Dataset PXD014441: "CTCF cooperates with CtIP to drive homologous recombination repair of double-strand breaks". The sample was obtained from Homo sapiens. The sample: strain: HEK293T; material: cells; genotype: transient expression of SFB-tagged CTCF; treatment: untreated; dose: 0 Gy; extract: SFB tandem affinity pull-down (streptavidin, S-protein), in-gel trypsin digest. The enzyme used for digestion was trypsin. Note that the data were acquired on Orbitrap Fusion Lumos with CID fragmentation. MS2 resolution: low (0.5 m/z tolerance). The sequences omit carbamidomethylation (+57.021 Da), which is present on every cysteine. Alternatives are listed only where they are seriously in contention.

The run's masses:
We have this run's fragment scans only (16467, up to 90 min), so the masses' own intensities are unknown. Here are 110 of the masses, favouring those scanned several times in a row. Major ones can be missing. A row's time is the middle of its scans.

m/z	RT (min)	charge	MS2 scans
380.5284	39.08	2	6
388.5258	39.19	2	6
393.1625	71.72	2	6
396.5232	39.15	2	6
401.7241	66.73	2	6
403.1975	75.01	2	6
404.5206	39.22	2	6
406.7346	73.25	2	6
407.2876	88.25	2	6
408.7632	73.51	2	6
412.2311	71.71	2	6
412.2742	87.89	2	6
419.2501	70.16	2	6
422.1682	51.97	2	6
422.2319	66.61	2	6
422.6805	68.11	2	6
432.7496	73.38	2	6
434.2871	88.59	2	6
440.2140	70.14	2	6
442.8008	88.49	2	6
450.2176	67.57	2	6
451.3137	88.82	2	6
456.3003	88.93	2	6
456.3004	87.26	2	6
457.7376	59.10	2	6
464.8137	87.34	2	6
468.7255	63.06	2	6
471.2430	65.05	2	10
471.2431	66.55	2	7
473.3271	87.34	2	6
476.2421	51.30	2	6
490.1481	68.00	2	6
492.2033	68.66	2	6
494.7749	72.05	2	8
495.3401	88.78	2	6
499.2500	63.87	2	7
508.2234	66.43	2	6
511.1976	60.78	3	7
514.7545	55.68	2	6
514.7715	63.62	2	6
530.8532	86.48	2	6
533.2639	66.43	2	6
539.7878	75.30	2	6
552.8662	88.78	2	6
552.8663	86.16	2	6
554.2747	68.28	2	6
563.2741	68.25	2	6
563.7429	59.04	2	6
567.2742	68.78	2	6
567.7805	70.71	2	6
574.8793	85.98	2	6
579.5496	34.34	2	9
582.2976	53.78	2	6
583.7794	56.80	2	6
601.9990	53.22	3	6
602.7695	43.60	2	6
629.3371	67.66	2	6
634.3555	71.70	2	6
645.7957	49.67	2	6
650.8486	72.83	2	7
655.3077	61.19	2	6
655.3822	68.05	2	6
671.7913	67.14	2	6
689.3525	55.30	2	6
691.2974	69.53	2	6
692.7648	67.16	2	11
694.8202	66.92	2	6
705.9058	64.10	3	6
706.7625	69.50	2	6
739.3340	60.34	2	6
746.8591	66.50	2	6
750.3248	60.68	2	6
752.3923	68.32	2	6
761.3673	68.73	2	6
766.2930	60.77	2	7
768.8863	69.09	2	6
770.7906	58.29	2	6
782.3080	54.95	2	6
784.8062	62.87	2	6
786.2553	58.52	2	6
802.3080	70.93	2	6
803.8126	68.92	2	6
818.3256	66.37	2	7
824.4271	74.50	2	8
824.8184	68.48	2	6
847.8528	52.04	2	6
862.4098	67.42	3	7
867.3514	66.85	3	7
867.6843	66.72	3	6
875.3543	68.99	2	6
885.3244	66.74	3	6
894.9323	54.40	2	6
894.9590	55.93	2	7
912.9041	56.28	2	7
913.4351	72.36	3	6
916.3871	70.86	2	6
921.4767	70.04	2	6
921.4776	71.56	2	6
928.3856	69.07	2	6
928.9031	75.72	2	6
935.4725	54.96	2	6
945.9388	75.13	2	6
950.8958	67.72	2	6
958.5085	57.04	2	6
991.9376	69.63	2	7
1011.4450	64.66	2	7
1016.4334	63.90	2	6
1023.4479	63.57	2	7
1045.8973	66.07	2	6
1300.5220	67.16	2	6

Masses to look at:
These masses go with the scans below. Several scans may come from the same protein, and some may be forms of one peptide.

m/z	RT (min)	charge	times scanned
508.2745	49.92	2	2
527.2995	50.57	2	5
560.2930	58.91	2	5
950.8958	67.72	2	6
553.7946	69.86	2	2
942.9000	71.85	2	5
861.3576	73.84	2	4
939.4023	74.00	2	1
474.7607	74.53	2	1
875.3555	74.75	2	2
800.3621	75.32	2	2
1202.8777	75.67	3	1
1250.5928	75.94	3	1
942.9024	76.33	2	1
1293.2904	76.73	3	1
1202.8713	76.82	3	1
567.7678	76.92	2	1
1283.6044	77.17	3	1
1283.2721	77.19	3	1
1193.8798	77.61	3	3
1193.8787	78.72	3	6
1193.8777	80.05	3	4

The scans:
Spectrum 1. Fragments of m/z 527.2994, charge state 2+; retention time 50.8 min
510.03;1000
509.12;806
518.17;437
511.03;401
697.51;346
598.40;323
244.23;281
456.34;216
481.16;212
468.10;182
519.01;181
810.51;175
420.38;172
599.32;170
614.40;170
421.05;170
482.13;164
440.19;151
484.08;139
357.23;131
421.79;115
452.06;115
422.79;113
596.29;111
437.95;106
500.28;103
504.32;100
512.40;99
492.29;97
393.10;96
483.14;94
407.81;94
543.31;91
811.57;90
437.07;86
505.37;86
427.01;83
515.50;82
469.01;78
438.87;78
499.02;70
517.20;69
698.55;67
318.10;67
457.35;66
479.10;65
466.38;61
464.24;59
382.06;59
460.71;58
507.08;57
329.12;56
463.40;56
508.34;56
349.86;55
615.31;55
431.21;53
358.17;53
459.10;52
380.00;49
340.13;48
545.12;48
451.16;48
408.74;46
Possible identities:
1. (fo)-GTGIVSAPVPK, probability 0.50
2. GT(fo)GIVSAPVPK, probability 0.20
The doubt is over which residue is modified.
What each peak is for the leading candidate: p-H2O(2+) at 518.17, y7 at 697.51, y6 at 598.40, y2 or b3 at 244.23, b5 at 456.34, y8 or b9 at 810.51, y6 13C at 599.32, b7 at 614.40, b4 at 357.23, b7-H2O at 596.29, b6 at 543.31, y7 13C at 698.55, b5 13C at 457.35, b7 13C at 615.31

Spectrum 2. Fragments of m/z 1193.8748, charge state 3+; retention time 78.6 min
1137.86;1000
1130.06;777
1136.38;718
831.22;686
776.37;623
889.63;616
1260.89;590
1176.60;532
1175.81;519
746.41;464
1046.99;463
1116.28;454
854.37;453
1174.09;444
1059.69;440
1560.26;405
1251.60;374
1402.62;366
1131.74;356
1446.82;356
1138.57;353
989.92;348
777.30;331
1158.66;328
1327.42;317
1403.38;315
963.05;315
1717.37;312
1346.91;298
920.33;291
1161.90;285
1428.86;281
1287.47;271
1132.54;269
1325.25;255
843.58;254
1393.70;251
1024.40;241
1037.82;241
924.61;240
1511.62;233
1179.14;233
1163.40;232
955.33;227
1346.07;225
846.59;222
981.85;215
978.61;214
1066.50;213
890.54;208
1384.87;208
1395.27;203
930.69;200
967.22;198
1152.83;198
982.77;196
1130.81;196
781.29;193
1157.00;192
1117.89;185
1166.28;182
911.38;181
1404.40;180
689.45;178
Possible identities:
1. YTEEGKDVDVSVYDFEEEQ(deam)QEGLLSEVNAEK, probability 0.45
2. YTEEGKDVDVSVYDFEEEQQ(deam)EGLLSEVNAEK, probability 0.25
The doubt is over which residue is modified.
What each peak is for the leading candidate: b10 at 1136.38, y7 at 776.37, y8 at 889.63, b21(2+) at 1260.89, y10 at 1059.69, b27(2+) at 1560.26, b24(2+) at 1402.62, y7 13C at 777.30, b30(2+) at 1717.37, y15-H2O(2+) at 843.58, b24-H2O(2+) at 1393.70, y20(2+) at 1179.14, b23(2+) at 1346.07, y8 13C at 890.54, y6 at 689.45

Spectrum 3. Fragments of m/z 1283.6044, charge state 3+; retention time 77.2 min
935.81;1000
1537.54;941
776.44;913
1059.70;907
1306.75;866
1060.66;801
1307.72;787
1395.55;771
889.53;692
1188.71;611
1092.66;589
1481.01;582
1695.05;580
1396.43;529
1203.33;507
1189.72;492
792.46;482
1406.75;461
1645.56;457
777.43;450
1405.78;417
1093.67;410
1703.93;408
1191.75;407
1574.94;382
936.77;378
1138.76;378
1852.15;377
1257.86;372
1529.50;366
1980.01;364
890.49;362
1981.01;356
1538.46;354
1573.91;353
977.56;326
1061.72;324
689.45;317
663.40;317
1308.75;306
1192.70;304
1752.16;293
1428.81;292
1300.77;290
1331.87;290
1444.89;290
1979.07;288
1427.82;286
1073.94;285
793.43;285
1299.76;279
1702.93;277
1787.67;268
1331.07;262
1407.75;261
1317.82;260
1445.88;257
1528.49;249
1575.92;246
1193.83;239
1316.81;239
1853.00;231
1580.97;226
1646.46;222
Possible identities: none found

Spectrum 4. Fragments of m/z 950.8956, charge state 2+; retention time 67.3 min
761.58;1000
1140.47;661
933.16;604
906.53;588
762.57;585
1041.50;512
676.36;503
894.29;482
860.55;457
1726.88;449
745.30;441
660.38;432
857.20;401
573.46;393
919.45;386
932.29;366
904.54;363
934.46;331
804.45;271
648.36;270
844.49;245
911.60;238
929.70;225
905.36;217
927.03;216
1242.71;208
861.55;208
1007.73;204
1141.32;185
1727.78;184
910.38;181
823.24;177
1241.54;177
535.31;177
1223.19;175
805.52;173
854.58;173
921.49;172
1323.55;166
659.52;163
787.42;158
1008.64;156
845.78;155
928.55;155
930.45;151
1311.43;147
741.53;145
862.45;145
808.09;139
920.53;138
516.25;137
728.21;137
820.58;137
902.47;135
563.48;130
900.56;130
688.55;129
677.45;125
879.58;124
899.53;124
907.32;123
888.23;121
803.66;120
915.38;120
Possible identities:
1. (fo)-CPDCDM(ox)AFVTSGELVR, probability 0.90
What each peak is: y7 at 761.58, b9 at 1140.47, y7 13C at 762.57, b8 at 1041.50, b5 at 676.36, b7 at 894.29, y8 at 860.55, b15 at 1726.88, y6 at 660.38, y15(2+) at 857.20, y5 at 573.46, a5 at 648.36, y8 13C at 861.55, y9 at 1007.73, b9 13C at 1141.32, b15 13C at 1727.78, b6 at 823.24, b10 at 1241.54, y9 13C at 1008.64, y4 at 516.25, b5 13C at 677.45

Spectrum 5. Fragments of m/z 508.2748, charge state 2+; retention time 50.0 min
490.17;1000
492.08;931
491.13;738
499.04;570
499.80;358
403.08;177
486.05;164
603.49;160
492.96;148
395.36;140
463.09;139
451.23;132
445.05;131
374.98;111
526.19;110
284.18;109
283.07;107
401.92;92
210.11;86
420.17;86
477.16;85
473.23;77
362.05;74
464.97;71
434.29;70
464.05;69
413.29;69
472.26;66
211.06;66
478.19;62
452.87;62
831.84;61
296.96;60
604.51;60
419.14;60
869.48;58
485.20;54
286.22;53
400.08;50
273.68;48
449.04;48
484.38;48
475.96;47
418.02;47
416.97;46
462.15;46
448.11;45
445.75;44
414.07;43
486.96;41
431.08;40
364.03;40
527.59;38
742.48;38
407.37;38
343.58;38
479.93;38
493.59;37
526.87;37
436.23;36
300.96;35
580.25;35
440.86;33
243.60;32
Possible identities:
1. (fo)-SPSLLQSGAK, probability 0.75
2. SPS(fo)LLQSGAK, probability 0.05
3. S(fo)PSLLQSGAK, probability 0.05
The doubt is over which residue is modified.
What each peak is for the leading candidate: y5 at 490.17, p-H2O(2+) at 499.04, y6 at 603.49, y9(2+) at 451.23, b5 at 526.19, y5-NH3 at 473.23, y4 at 362.05, y5-H2O at 472.26, y6 13C at 604.51, b9 at 869.48

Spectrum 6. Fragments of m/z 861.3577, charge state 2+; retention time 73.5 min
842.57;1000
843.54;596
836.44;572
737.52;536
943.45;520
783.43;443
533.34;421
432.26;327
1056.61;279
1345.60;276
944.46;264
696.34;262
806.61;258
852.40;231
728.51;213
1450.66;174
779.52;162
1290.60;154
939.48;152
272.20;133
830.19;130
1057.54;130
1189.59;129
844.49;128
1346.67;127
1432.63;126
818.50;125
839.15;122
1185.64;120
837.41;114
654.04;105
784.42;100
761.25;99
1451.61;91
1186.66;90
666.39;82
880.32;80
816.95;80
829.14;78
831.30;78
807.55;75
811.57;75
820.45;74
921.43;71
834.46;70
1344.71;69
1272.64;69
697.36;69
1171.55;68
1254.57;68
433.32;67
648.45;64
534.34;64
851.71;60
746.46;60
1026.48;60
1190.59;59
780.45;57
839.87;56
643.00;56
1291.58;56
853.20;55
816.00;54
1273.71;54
Possible identities:
1. TFQCELCSYTCPR, probability 0.99
What each peak is: y11(2+) at 737.52, y7 at 943.45, y6 at 783.43, y4 at 533.34, y3 at 432.26, y8 at 1056.61, y10 at 1345.60, y7 13C at 944.46, y5 at 696.34, p-H2O(2+) at 852.40, y11-H2O(2+) at 728.51, b11 at 1450.66, b6 at 779.52, b10 at 1290.60, b7 at 939.48, y2 at 272.20, y8 13C at 1057.54, b9 at 1189.59, y10 13C at 1346.67, b11-H2O at 1432.63, y9 at 1185.64, y6 13C at 784.42, b11 13C at 1451.61, y9 13C at 1186.66, b5 at 666.39, b7-H2O at 921.43, b10-H2O at 1272.64, y5 13C at 697.36, b9-H2O at 1171.55, y3 13C at 433.32, b5-H2O at 648.45, y4 13C at 534.34, b8 at 1026.48, b9 13C at 1190.59, b6 13C at 780.45, b10 13C at 1291.58

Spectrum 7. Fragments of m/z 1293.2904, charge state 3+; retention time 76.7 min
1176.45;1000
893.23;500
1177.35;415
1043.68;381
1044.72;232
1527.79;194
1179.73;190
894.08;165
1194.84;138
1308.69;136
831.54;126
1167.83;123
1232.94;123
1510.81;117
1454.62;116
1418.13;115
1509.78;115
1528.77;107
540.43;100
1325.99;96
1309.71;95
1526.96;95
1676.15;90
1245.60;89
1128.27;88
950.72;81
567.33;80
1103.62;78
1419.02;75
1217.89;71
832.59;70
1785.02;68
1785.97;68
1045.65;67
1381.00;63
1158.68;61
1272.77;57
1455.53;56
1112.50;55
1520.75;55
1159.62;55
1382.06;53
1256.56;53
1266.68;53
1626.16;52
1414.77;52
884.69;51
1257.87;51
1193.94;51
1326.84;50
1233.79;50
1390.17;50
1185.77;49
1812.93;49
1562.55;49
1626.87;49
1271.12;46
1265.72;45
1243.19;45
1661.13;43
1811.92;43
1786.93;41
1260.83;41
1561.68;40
Possible identities:
1. VGANGEVETLEQGELPPQ(deam)EDPSWQKDPDYQPPAKK, probability 0.50
2. VGANGEVETLEQGELPPQEDPSWQ(deam)KDPDYQPPAKK, probability 0.20
3. VGANGEVETLEQ(deam)GELPPQEDPSWQKDPDYQPPAKK, probability 0.10
The doubt is over which residue is modified.
What each peak is for the leading candidate: y20(2+) at 1176.45, y15(2+) at 893.23, y9 at 1043.68, y9 13C at 1044.72, y31(3+) at 1179.73, y7 at 831.54, y20-H2O(2+) at 1167.83, b23(2+) at 1232.94, y25(2+) at 1454.62, b26(2+) at 1418.13, b15-NH3 at 1509.78, y5 at 540.43, y23(2+) at 1325.99, b15 at 1526.96, y29(2+) at 1676.15, y19(2+) at 1128.27, y16(2+) at 950.72, y32(3+) at 1217.89, y7 13C at 832.59, y15 at 1785.02, y15 13C at 1785.97, y10 at 1158.68, y10 13C at 1159.62, b13-H2O at 1266.68, y12 at 1414.77, y24(2+) at 1390.17

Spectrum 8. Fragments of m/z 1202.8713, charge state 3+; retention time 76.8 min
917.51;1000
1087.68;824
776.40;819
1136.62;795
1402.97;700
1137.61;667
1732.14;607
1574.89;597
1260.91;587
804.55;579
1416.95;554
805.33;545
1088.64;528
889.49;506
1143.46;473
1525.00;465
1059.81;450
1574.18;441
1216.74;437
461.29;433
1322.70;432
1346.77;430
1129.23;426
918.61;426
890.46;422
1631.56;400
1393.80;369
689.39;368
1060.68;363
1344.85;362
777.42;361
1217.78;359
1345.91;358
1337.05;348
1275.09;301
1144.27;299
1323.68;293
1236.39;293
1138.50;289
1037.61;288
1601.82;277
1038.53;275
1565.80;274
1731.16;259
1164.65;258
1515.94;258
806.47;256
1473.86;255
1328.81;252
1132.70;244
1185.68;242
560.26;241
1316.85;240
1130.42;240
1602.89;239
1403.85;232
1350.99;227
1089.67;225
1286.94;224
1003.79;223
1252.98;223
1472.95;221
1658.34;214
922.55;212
Possible identities:
1. YTEEGKDVDVSVYDFEEEQQEGLLS(fo)EVNAEK, probability 0.80
What each peak is: y8 at 917.51, y10 at 1087.68, b10 at 1136.62, b10 13C at 1137.61, b21(2+) at 1260.91, y7 at 804.55, y10 13C at 1088.64, y19(2+) at 1143.46, b27(2+) at 1574.18, y11 at 1216.74, y4 at 461.29, b12 at 1322.70, y8 13C at 918.61, y6 at 689.39, y12 at 1344.85, y11 13C at 1217.78, b12 13C at 1323.68, y21(2+) at 1236.39, b9 at 1037.61, y14 at 1601.82, b30(2+) at 1731.16, y13 13C at 1473.86, y5 at 560.26, y14 13C at 1602.89, b17(2+) at 1003.79, y13 at 1472.95, b8 at 922.55

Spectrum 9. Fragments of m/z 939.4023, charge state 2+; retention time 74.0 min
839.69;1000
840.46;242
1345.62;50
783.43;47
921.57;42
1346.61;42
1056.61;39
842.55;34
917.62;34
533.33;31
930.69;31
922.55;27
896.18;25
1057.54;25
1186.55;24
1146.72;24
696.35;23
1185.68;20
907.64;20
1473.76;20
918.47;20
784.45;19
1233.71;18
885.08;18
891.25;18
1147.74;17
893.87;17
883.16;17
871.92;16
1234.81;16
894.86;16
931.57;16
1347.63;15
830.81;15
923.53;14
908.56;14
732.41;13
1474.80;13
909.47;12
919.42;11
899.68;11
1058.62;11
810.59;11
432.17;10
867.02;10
Possible identities:
1. (fo)-KTFQCELCSYTCPR, probability 0.30
What each peak is: y6 at 783.43, y8 at 1056.61, b7-H2O at 917.62, p-H2O(2+) at 930.69, y8 13C at 1057.54, y5 at 696.35, y9 at 1185.68, a7 at 907.64, y6 13C at 784.45

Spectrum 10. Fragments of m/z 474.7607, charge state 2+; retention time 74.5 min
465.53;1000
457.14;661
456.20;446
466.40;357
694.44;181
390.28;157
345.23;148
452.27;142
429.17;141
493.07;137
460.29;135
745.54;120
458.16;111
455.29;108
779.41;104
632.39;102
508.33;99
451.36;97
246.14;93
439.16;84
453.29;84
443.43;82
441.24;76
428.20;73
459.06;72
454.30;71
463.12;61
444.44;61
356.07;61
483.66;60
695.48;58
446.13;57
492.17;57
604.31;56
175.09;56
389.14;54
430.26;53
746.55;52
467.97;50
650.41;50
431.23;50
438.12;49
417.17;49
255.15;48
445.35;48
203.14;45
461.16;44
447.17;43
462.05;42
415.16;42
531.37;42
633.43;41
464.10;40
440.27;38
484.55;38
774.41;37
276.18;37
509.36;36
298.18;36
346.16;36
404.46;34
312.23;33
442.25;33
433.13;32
Possible identities:
1. (fo)-LIGEYGLR, probability 0.85
What each peak is: p-H2O(2+) at 465.53, y6 at 694.44, y3 at 345.23, y4 at 508.33, b4 at 441.24, y6 13C at 695.48, b5 at 604.31, y1 at 175.09, b2 at 255.15, b7 at 774.41, y4 13C at 509.36, b3 at 312.23

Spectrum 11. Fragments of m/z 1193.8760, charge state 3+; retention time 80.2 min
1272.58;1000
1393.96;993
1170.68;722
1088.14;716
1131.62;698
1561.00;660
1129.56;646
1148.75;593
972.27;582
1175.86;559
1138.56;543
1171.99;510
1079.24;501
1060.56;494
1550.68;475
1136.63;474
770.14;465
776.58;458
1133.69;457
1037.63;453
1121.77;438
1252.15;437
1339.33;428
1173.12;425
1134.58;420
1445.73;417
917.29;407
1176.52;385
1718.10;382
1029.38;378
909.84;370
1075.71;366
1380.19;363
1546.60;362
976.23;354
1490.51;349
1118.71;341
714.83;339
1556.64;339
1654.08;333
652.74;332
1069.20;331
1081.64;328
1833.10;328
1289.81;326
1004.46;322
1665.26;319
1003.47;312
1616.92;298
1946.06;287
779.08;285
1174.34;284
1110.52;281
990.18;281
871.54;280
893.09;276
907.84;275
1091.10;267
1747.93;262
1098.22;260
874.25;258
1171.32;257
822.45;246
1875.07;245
Possible identities:
1. YTEEGKDVDVSVYDFEEEQQ(deam)EGLLSEVNAEK, probability 0.35
2. YTEEGKDVDVSVYDFEEEQ(deam)QEGLLSEVNAEK, probability 0.25
3. YTEEGKDVDVSVYDFEEEQQEGLLSEVNAEK as its M+1 isotope, probability 0.10
4. YTEEGKDVDVSVYDFEEEQQEGLLSEVN(deam)AEK, probability 0.05
What each peak is for the leading candidate: y22(2+) at 1272.58, y19(2+) at 1129.56, b10 at 1136.63, y7 at 776.58, b9 at 1037.63, y13 at 1445.73, y16(2+) at 917.29, y16 at 1833.10, b22(2+) at 1289.81, b17(2+) at 1003.47, y8-H2O at 871.54, b15 at 1747.93, b15(2+) at 874.25

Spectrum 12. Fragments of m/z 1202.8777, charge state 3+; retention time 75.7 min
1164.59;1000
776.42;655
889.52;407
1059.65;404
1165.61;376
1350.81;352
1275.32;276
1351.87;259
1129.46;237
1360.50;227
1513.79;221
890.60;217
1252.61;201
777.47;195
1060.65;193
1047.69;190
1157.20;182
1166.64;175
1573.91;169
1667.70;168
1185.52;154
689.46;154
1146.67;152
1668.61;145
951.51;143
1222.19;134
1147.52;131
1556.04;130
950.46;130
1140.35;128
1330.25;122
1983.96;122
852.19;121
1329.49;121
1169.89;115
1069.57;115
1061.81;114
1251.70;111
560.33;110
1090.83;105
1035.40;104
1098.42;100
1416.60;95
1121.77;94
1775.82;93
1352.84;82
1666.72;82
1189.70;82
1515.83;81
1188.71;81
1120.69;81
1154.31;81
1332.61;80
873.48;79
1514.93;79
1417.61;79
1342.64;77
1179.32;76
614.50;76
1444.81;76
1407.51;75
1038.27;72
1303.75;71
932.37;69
Possible identities:
1. YTEEGK(fo)DVDVSVYDFEEEQQEGLLSEVNAEK, probability 0.65
2. (fo)-YTEEGKDVDVSVYDFEEEQQEGLLSEVNAEK, probability 0.20
The doubt is over which residue is modified.
What each peak is for the leading candidate: b10 at 1164.59, y7 at 776.42, y8 at 889.52, y10 at 1059.65, b10 13C at 1165.61, b12 or b23-H2O(2+) at 1350.81, y19(2+) at 1129.46, b13 at 1513.79, y8 13C at 890.60, y7 13C at 777.47, y10 13C at 1060.65, y18(2+) at 1047.69, y14 or b27(2+) at 1573.91, y6 at 689.46, y21(2+) at 1222.19, b8 at 950.46, y15(2+) at 852.19, y23(2+) at 1329.49, b11 at 1251.70, y5 at 560.33, b24(2+) at 1416.60, b15 at 1775.82, b29(2+) at 1666.72, y11 at 1188.71, b12-H2O at 1332.61, b13 13C at 1514.93, y13 at 1444.81, b8-H2O at 932.37

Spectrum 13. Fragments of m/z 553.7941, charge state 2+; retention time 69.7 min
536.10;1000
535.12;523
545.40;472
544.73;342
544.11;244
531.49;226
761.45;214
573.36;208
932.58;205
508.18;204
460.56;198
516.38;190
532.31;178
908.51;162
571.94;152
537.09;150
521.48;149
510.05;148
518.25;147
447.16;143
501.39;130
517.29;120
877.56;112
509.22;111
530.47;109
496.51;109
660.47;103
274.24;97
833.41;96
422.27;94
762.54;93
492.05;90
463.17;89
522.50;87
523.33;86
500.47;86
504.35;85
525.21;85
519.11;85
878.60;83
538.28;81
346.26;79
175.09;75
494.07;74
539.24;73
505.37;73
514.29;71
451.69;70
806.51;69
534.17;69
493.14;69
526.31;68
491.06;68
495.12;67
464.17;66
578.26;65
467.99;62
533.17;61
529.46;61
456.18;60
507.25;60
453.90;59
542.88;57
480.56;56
Compared with scan 4, the neutral mass is about 794.20 Da lighter. The peaks in common include scan 4's y4, y5, y6 and y7. Moved by the same mass: that scan's b9 to 346.26 (b3 here), b10 to 447.16 (b4 here), b15 to 932.58 (b9 here).
Possible identities:
1. (fo)-AFVTSGELVR, probability 0.85
What each peak is: p-H2O(2+) at 544.73, y7 at 761.45, y5 at 573.36, b9 at 932.58, y4 at 516.38, b4 at 447.16, y6 at 660.47, y2 at 274.24, b8 at 833.41, y7 13C at 762.54, y9(2+) at 504.35, b3 at 346.26, y1 at 175.09, b5 at 534.17

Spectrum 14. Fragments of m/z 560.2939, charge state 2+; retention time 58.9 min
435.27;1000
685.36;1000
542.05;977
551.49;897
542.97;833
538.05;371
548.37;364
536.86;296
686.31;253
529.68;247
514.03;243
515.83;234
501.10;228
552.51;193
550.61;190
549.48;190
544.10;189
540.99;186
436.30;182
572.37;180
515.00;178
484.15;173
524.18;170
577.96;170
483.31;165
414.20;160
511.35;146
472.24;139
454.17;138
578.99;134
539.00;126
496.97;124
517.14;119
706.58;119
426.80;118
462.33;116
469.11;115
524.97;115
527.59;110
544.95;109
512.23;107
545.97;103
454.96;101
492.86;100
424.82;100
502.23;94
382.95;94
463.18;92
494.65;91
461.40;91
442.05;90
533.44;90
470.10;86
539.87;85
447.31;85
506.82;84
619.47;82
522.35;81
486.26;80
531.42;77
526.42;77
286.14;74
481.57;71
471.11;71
Possible identities:
1. (fo)-GLSQSALPYR, probability 0.90
What each peak is: y3 at 435.27, b7 at 685.36, p-H2O(2+) at 551.49, y4 at 548.37, b7 13C at 686.31, y3 13C at 436.30, b6 at 572.37, b4 at 414.20, y5 at 619.47, y4-NH3 at 531.42, b3 at 286.14

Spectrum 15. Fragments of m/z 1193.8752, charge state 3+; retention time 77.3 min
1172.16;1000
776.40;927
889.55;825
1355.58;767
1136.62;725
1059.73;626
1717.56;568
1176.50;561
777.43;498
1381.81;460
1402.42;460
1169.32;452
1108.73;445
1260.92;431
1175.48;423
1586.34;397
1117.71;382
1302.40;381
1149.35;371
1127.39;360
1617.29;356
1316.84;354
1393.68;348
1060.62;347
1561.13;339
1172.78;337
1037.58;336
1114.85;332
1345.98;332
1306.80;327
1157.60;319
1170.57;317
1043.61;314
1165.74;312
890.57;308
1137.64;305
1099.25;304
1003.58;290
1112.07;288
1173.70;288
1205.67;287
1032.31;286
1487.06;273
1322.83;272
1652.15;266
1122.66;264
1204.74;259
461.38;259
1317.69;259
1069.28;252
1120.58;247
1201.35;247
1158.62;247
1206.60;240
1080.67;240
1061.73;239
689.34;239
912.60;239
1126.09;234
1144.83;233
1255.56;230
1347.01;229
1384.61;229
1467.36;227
Possible identities:
1. YTEEGKDVDVSVYDFEEEQQ(deam)EGLLSEVNAEK, probability 0.35
2. YTEEGKDVDVSVYDFEEEQ(deam)QEGLLSEVNAEK, probability 0.30
3. YTEEGKDVDVSVYDFEEEQQEGLLSEVNAEK as its M+1 isotope, probability 0.10
What each peak is for the leading candidate: y7 at 776.40, y8 at 889.55, b10 at 1136.62, y10 at 1059.73, b30(2+) at 1717.56, y7 13C at 777.43, b21(2+) at 1260.92, b28(2+) at 1617.29, y10 13C at 1060.62, b9 at 1037.58, b23(2+) at 1345.98, y8 13C at 890.57, b10 13C at 1137.64, b17(2+) at 1003.58, b11-H2O at 1205.67, b12 at 1322.83, y4 at 461.38, y19-H2O(2+) at 1120.58, y6 at 689.34

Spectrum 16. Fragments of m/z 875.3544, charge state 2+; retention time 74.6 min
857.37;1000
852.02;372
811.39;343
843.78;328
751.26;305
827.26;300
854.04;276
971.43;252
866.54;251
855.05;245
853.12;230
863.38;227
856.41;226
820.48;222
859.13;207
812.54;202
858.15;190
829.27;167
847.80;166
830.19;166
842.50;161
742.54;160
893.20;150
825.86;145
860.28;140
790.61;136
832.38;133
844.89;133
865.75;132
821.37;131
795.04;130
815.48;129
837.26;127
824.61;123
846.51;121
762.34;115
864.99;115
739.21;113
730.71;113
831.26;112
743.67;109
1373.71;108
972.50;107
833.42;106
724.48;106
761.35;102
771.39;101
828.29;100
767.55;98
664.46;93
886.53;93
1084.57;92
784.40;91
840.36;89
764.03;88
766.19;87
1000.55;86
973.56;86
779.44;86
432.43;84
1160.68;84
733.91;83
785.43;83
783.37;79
Compared with scan 6, this peptide measures about 27.99 Da heavier. The peaks in common include scan 6's b6. Moved by the same mass: that scan's y5 to 724.48, y6 to 811.39, y7 to 971.43, y8 to 1084.57, y10 to 1373.71.
Possible identities:
1. TFQCELCSYT(fo)CPR, probability 0.75
2. TFQCELCS(fo)YTCPR, probability 0.10
The doubt is over which residue is modified.
What each peak is for the leading candidate: y6 at 811.39, y11(2+) at 751.26, y7 at 971.43, p-H2O(2+) at 866.54, y6 13C at 812.54, b6-NH3 at 762.34, y10 at 1373.71, y7 13C at 972.50, y5 at 724.48, b6-H2O at 761.35, y8 at 1084.57, b6 at 779.44

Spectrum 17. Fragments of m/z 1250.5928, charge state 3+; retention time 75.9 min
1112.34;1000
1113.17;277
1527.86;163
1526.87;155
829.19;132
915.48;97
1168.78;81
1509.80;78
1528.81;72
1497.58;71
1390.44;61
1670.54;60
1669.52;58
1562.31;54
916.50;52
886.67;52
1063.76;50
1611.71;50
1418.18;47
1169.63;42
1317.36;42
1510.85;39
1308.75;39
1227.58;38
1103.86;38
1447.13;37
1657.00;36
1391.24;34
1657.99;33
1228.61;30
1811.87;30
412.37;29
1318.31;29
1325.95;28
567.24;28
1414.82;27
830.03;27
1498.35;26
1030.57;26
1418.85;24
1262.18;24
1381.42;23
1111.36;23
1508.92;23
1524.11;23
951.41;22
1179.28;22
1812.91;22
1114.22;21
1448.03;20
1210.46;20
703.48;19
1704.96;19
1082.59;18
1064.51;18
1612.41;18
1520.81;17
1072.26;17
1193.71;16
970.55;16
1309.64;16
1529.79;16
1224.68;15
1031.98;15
Possible identities:
1. VGANGEVETLEQGELPPQEDPSWQ(deam)KDPDYQPPAK, probability 0.65
2. VGANGEVETLEQGELPPQ(deam)EDPSWQKDPDYQPPAK, probability 0.15
3. VGANGEVETLEQ(deam)GELPPQEDPSWQKDPDYQPPAK, probability 0.10
The doubt is over which residue is modified.
What each peak is for the leading candidate: y19(2+) at 1112.34, b15 13C at 1527.86, b15 at 1526.87, y14(2+) or a9 at 829.19, y8 at 915.48, y20(2+) at 1168.78, b15-NH3 at 1509.80, y27(2+) at 1562.31, y8 13C at 916.50, y28(2+) at 1611.71, b26(2+) at 1418.18, b15-NH3 13C at 1510.85, b12 at 1227.58, y25(2+) at 1447.13, b12 13C at 1228.61, y4 at 412.37, y9 at 1030.57, y22(2+) at 1262.18, b28(2+) at 1524.11, y16(2+) at 951.41, y6 at 703.48, b10 at 970.55

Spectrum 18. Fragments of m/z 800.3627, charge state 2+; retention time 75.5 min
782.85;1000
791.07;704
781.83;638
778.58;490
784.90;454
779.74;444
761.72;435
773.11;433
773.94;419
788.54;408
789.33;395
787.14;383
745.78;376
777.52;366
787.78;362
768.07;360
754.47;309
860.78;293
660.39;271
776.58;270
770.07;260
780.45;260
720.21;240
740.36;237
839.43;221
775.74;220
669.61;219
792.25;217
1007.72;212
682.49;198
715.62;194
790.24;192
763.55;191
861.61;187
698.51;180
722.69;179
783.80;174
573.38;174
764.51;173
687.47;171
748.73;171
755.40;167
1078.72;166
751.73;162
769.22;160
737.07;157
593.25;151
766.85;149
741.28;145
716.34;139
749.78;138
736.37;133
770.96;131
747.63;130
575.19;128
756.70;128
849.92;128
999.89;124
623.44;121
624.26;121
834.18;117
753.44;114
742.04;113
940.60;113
Against scan 13, this peptide measures about 493.14 Da heavier. The peaks in common include scan 13's y5, y6 and y7. Moved by the same mass: scan 13's b3 to 839.43 (b7 here), b4 to 940.60 (b8 here).
Possible identities:
1. DCDMAFVTSGELVR, probability 0.60
What each peak is: y7 at 761.72, y8 at 860.78, y6 at 660.39, b6 at 740.36, b7 at 839.43, y9 at 1007.72, y8 13C at 861.61, y5 at 573.38, y10 at 1078.72, b5 at 593.25, b6 13C at 741.28, b5-H2O at 575.19, b8 at 940.60

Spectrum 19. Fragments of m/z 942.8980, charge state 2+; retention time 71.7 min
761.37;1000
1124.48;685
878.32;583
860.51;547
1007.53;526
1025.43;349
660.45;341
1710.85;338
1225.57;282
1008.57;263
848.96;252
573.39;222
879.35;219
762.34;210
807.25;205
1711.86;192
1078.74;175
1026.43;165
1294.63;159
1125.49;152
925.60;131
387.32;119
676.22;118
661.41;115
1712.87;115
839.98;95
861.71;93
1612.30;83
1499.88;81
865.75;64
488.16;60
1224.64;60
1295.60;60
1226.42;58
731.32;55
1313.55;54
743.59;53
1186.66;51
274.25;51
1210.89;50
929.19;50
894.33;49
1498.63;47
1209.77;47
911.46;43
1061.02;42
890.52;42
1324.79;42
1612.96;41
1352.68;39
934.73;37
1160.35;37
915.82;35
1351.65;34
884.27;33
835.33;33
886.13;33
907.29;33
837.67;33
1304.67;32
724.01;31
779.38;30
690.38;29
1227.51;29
Relative to scan 4, the neutral mass is about 16.00 Da lighter. The peaks in common include scan 4's b5, y5, y6, y7, y8 and y9. Shifted by that mass: that scan's b6 to 807.25, b7 to 878.32, b8 to 1025.43, b9 to 1124.48, b10 to 1225.57.
Possible identities:
1. (fo)-CPDCDMAFVTSGELVR, probability 0.90
What each peak is: y7 at 761.37, b9 at 1124.48, b7 at 878.32, y8 at 860.51, y9 at 1007.53, b8 at 1025.43, y6 at 660.45, b15 at 1710.85, b10 at 1225.57, y9 13C at 1008.57, y15(2+) at 848.96, y5 at 573.39, b7 13C at 879.35, y7 13C at 762.34, b6 at 807.25, b15 13C at 1711.86, y10 at 1078.74, b8 13C at 1026.43, b11-H2O at 1294.63, b9 13C at 1125.49, y3 at 387.32, b5 at 676.22, y6 13C at 661.41, y15-H2O(2+) at 839.98, b11-H2O 13C at 1295.60, b10 13C at 1226.42, y2 at 274.25, b13 at 1498.63, y11 at 1209.77, y12 at 1324.79, b12-H2O at 1351.65, a6 at 779.38

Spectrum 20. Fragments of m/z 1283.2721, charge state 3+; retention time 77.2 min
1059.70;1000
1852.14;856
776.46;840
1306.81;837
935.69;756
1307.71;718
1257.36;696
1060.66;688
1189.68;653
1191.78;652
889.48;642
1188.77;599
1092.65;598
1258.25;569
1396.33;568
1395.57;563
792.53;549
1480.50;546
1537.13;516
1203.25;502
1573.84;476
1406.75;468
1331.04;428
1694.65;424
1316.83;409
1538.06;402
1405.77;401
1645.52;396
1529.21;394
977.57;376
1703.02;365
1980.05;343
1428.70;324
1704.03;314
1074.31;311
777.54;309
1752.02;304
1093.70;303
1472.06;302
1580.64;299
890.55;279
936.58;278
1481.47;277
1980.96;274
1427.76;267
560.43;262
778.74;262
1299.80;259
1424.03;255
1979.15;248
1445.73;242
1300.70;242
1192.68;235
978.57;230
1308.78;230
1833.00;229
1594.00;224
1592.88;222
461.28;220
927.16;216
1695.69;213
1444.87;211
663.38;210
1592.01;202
Possible identities:
1. LRYTEEGKDVDVSVYDFEEEQQEGLLSEVNAEK, probability 0.99
What each peak is: y10 at 1059.70, y7 at 776.46, b11 at 1306.81, b16(2+) at 935.69, b11 13C at 1307.71, y10 13C at 1060.66, b10 or b31(3+) at 1191.78, y8 at 889.48, y11 at 1188.77, b9 at 1092.65, b23(2+) at 1395.57, b6 at 792.53, b25(2+) at 1480.50, b26(2+) at 1537.13, y14 at 1573.84, b22(2+) at 1331.04, b29(2+) at 1694.65, y12 at 1316.83, b12 at 1405.77, y27(2+) at 1529.21, b8 at 977.57, y15 at 1703.02, y17 13C at 1980.05, y15 13C at 1704.03, y7 13C at 777.54, b9 13C at 1093.70, b27(2+) at 1580.64, y8 13C at 890.55, y5 at 560.43, y12-NH3 at 1299.80, b24(2+) at 1424.03, y17 at 1979.15, y12-NH3 13C at 1300.70, b8 13C at 978.57, y4 at 461.28, y13 at 1444.87, b5 at 663.38, b14 at 1592.01

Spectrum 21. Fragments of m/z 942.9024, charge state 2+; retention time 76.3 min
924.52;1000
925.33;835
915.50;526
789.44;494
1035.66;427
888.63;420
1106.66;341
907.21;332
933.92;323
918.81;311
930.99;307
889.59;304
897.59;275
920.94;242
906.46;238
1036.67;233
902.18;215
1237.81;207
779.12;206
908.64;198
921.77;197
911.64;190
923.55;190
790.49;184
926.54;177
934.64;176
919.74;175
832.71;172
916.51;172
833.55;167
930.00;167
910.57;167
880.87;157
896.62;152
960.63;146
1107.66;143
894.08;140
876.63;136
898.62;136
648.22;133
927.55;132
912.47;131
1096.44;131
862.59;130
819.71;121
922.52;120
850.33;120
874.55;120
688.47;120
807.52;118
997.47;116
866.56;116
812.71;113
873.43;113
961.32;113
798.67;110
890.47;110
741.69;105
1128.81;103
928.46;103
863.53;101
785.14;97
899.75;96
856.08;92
Possible identities:
1. CPDCDMAFVTS(fo)GELVR, probability 0.30
What each peak is: y7 at 789.44, y9 at 1035.66, y8 at 888.63, y10 at 1106.66, p-H2O(2+) at 933.92, y8 13C at 889.59, y9 13C at 1036.67, y11 at 1237.81, b6 at 779.12, y7 13C at 790.49, y10 13C at 1107.66, b5 at 648.22, b9 at 1096.44, b7 at 850.33, y6 at 688.47, b8 at 997.47

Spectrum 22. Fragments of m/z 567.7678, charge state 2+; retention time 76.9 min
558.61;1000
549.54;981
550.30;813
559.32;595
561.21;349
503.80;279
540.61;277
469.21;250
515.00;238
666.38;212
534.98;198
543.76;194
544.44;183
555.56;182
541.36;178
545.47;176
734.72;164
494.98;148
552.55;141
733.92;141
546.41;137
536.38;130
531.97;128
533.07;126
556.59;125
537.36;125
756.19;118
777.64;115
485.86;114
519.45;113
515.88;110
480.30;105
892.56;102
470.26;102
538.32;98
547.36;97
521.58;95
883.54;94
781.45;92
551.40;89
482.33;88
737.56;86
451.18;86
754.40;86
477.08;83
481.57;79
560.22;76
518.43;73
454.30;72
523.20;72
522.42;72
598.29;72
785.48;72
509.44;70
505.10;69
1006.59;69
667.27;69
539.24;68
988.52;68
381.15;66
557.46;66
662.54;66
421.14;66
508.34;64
Possible identities:
1. (fo)-SHTDERPHK, probability 0.80
2. SHT(fo)DERPHK, probability 0.05
The doubt is over which residue is modified.
What each peak is for the leading candidate: p-H2O(2+) at 558.61, b4 at 469.21, y5 at 666.38, b4 13C at 470.26, y6 at 781.45, b4-H2O at 451.18, b6 at 754.40, b5 at 598.29, y5 13C at 667.27, b8 at 988.52, y3 at 381.15

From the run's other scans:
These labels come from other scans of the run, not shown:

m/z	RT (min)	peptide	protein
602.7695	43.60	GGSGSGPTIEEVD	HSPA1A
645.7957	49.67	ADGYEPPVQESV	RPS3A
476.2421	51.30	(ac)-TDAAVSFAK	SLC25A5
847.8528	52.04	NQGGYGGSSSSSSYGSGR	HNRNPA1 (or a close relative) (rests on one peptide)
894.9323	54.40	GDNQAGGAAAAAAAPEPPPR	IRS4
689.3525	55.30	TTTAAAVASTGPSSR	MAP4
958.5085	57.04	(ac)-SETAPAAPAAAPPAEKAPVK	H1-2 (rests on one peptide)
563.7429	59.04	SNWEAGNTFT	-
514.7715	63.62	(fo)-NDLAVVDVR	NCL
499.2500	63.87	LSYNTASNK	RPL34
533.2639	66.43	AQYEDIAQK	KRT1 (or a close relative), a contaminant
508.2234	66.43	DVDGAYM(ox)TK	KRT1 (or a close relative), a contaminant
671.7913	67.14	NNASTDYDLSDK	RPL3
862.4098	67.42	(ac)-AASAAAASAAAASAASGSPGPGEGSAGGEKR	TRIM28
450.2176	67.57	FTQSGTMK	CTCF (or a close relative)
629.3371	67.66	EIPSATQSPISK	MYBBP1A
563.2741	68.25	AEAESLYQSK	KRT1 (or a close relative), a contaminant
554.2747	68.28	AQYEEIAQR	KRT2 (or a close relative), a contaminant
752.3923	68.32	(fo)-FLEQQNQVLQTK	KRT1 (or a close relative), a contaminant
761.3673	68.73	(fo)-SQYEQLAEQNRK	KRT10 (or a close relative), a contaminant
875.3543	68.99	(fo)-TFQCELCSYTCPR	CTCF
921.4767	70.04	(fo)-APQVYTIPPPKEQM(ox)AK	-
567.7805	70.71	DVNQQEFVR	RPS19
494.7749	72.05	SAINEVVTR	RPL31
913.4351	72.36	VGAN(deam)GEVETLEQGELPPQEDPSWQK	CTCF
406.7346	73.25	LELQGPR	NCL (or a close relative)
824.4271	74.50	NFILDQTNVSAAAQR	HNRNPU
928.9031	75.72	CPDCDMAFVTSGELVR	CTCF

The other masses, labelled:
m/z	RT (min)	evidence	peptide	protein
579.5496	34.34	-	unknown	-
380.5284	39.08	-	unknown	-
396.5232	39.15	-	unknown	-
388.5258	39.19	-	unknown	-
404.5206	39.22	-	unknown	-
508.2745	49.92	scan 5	(fo)-SPSLLQSGAK (site uncertain)	MYBBP1A
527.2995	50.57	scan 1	(fo)-GTGIVSAPVPK (only a guess)	RPS2, if the peptide is right
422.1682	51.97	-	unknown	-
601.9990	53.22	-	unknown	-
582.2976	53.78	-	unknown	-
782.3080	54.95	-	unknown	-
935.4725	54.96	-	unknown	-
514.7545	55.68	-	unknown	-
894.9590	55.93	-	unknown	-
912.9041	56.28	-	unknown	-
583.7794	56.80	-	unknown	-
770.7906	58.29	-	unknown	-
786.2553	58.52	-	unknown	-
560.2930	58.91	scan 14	(fo)-GLSQSALPYR	RPS13
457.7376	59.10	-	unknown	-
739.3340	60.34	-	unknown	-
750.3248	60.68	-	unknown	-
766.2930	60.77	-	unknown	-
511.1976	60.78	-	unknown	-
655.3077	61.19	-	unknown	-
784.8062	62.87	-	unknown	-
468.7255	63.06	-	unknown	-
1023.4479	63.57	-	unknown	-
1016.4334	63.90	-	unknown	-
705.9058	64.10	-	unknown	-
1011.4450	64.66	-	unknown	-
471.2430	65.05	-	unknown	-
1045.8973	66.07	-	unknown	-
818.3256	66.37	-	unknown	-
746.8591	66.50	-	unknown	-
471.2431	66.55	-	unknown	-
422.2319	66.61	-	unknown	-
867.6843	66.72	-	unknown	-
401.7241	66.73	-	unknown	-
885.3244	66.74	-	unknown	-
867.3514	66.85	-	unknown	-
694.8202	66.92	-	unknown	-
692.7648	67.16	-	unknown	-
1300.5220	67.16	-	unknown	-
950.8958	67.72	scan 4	(fo)-CPDCDM(ox)AFVTSGELVR	CTCF
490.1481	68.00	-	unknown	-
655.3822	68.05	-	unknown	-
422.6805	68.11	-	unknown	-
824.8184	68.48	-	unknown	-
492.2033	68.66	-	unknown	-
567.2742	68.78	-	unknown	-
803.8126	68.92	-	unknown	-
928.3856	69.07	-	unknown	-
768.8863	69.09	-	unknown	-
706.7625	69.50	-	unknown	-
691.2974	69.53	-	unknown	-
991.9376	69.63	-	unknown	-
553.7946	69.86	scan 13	(fo)-AFVTSGELVR	CTCF (or a close relative)
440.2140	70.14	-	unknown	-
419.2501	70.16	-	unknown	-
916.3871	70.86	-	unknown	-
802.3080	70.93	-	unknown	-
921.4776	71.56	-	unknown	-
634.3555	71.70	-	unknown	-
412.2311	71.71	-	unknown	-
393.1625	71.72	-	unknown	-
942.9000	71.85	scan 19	(fo)-CPDCDMAFVTSGELVR	CTCF
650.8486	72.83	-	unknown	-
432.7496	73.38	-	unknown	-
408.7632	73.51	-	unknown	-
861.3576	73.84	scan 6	TFQCELCSYTCPR	CTCF
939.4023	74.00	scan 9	(fo)-KTFQCELCSYTCPR (only a guess)	CTCF, if the peptide is right
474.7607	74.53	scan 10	(fo)-LIGEYGLR	RPS9
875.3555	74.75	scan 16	TFQCELCSYT(fo)CPR (site uncertain)	CTCF
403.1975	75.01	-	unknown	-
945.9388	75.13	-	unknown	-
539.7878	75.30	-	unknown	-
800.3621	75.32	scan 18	DCDMAFVTSGELVR (uncertain)	CTCF, if the peptide is right
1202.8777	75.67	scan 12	YTEEGK(fo)DVDVSVYDFEEEQQEGLLSEVNAEK (site uncertain)	CTCF
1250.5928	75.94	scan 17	VGANGEVETLEQGELPPQEDPSWQ(deam)KDPDYQPPAK (site uncertain)	CTCF
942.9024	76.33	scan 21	CPDCDMAFVTS(fo)GELVR (only a guess)	CTCF, if the peptide is right
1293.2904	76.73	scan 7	VGANGEVETLEQGELPPQ(deam)EDPSWQKDPDYQPPAKK (only a guess)	CTCF, if the peptide is right
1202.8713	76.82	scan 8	YTEEGKDVDVSVYDFEEEQQEGLLS(fo)EVNAEK (uncertain)	CTCF, if the peptide is right
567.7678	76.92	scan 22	(fo)-SHTDERPHK (site uncertain)	CTCF
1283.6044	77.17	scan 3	unknown	-
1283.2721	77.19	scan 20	LRYTEEGKDVDVSVYDFEEEQQEGLLSEVNAEK	CTCF
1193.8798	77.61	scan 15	YTEEGKDVDVSVYDFEEEQQ(deam)EGLLSEVNAEK (only a guess)	CTCF, if the peptide is right
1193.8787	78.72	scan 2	YTEEGKDVDVSVYDFEEEQ(deam)QEGLLSEVNAEK (only a guess)	CTCF, if the peptide is right
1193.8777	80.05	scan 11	YTEEGKDVDVSVYDFEEEQQ(deam)EGLLSEVNAEK (only a guess)	CTCF, if the peptide is right
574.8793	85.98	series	likely an ethoxylated polymer, one of a series with steps of C2H4O	-
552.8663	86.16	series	likely an ethoxylated polymer, one of a series with steps of C2H4O	-
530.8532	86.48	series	likely an ethoxylated polymer, one of a series with steps of C2H4O	-
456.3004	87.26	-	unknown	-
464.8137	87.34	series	likely an ethoxylated polymer, one of a series with steps of C2H4O	-
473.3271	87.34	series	likely an ethoxylated polymer, one of a series with steps of C2H4O	-
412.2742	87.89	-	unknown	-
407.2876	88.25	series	likely an ethoxylated polymer, one of a series with steps of C2H4O	-
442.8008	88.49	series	likely an ethoxylated polymer, one of a series with steps of C2H4O	-
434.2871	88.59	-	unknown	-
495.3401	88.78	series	likely an ethoxylated polymer, one of a series with steps of C2H4O	-
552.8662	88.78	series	likely an ethoxylated polymer, one of a series with steps of C2H4O	-
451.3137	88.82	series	likely an ethoxylated polymer, one of a series with steps of C2H4O	-
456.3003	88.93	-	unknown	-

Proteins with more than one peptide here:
- Scans 4, 6, 12, 13, 16, 17, 19, 20 and 22: 7 peptides of Transcriptional repressor CTCF (CTCF, P49711). These scans cover residues 169-202, 212-244, 265-277, 287-295 and 324-339 of its 727 residues. 1 of the peptides could also come from a close relative. Scans 2, 7, 8, 9, 11, 15, 18 and 21 may belong here too.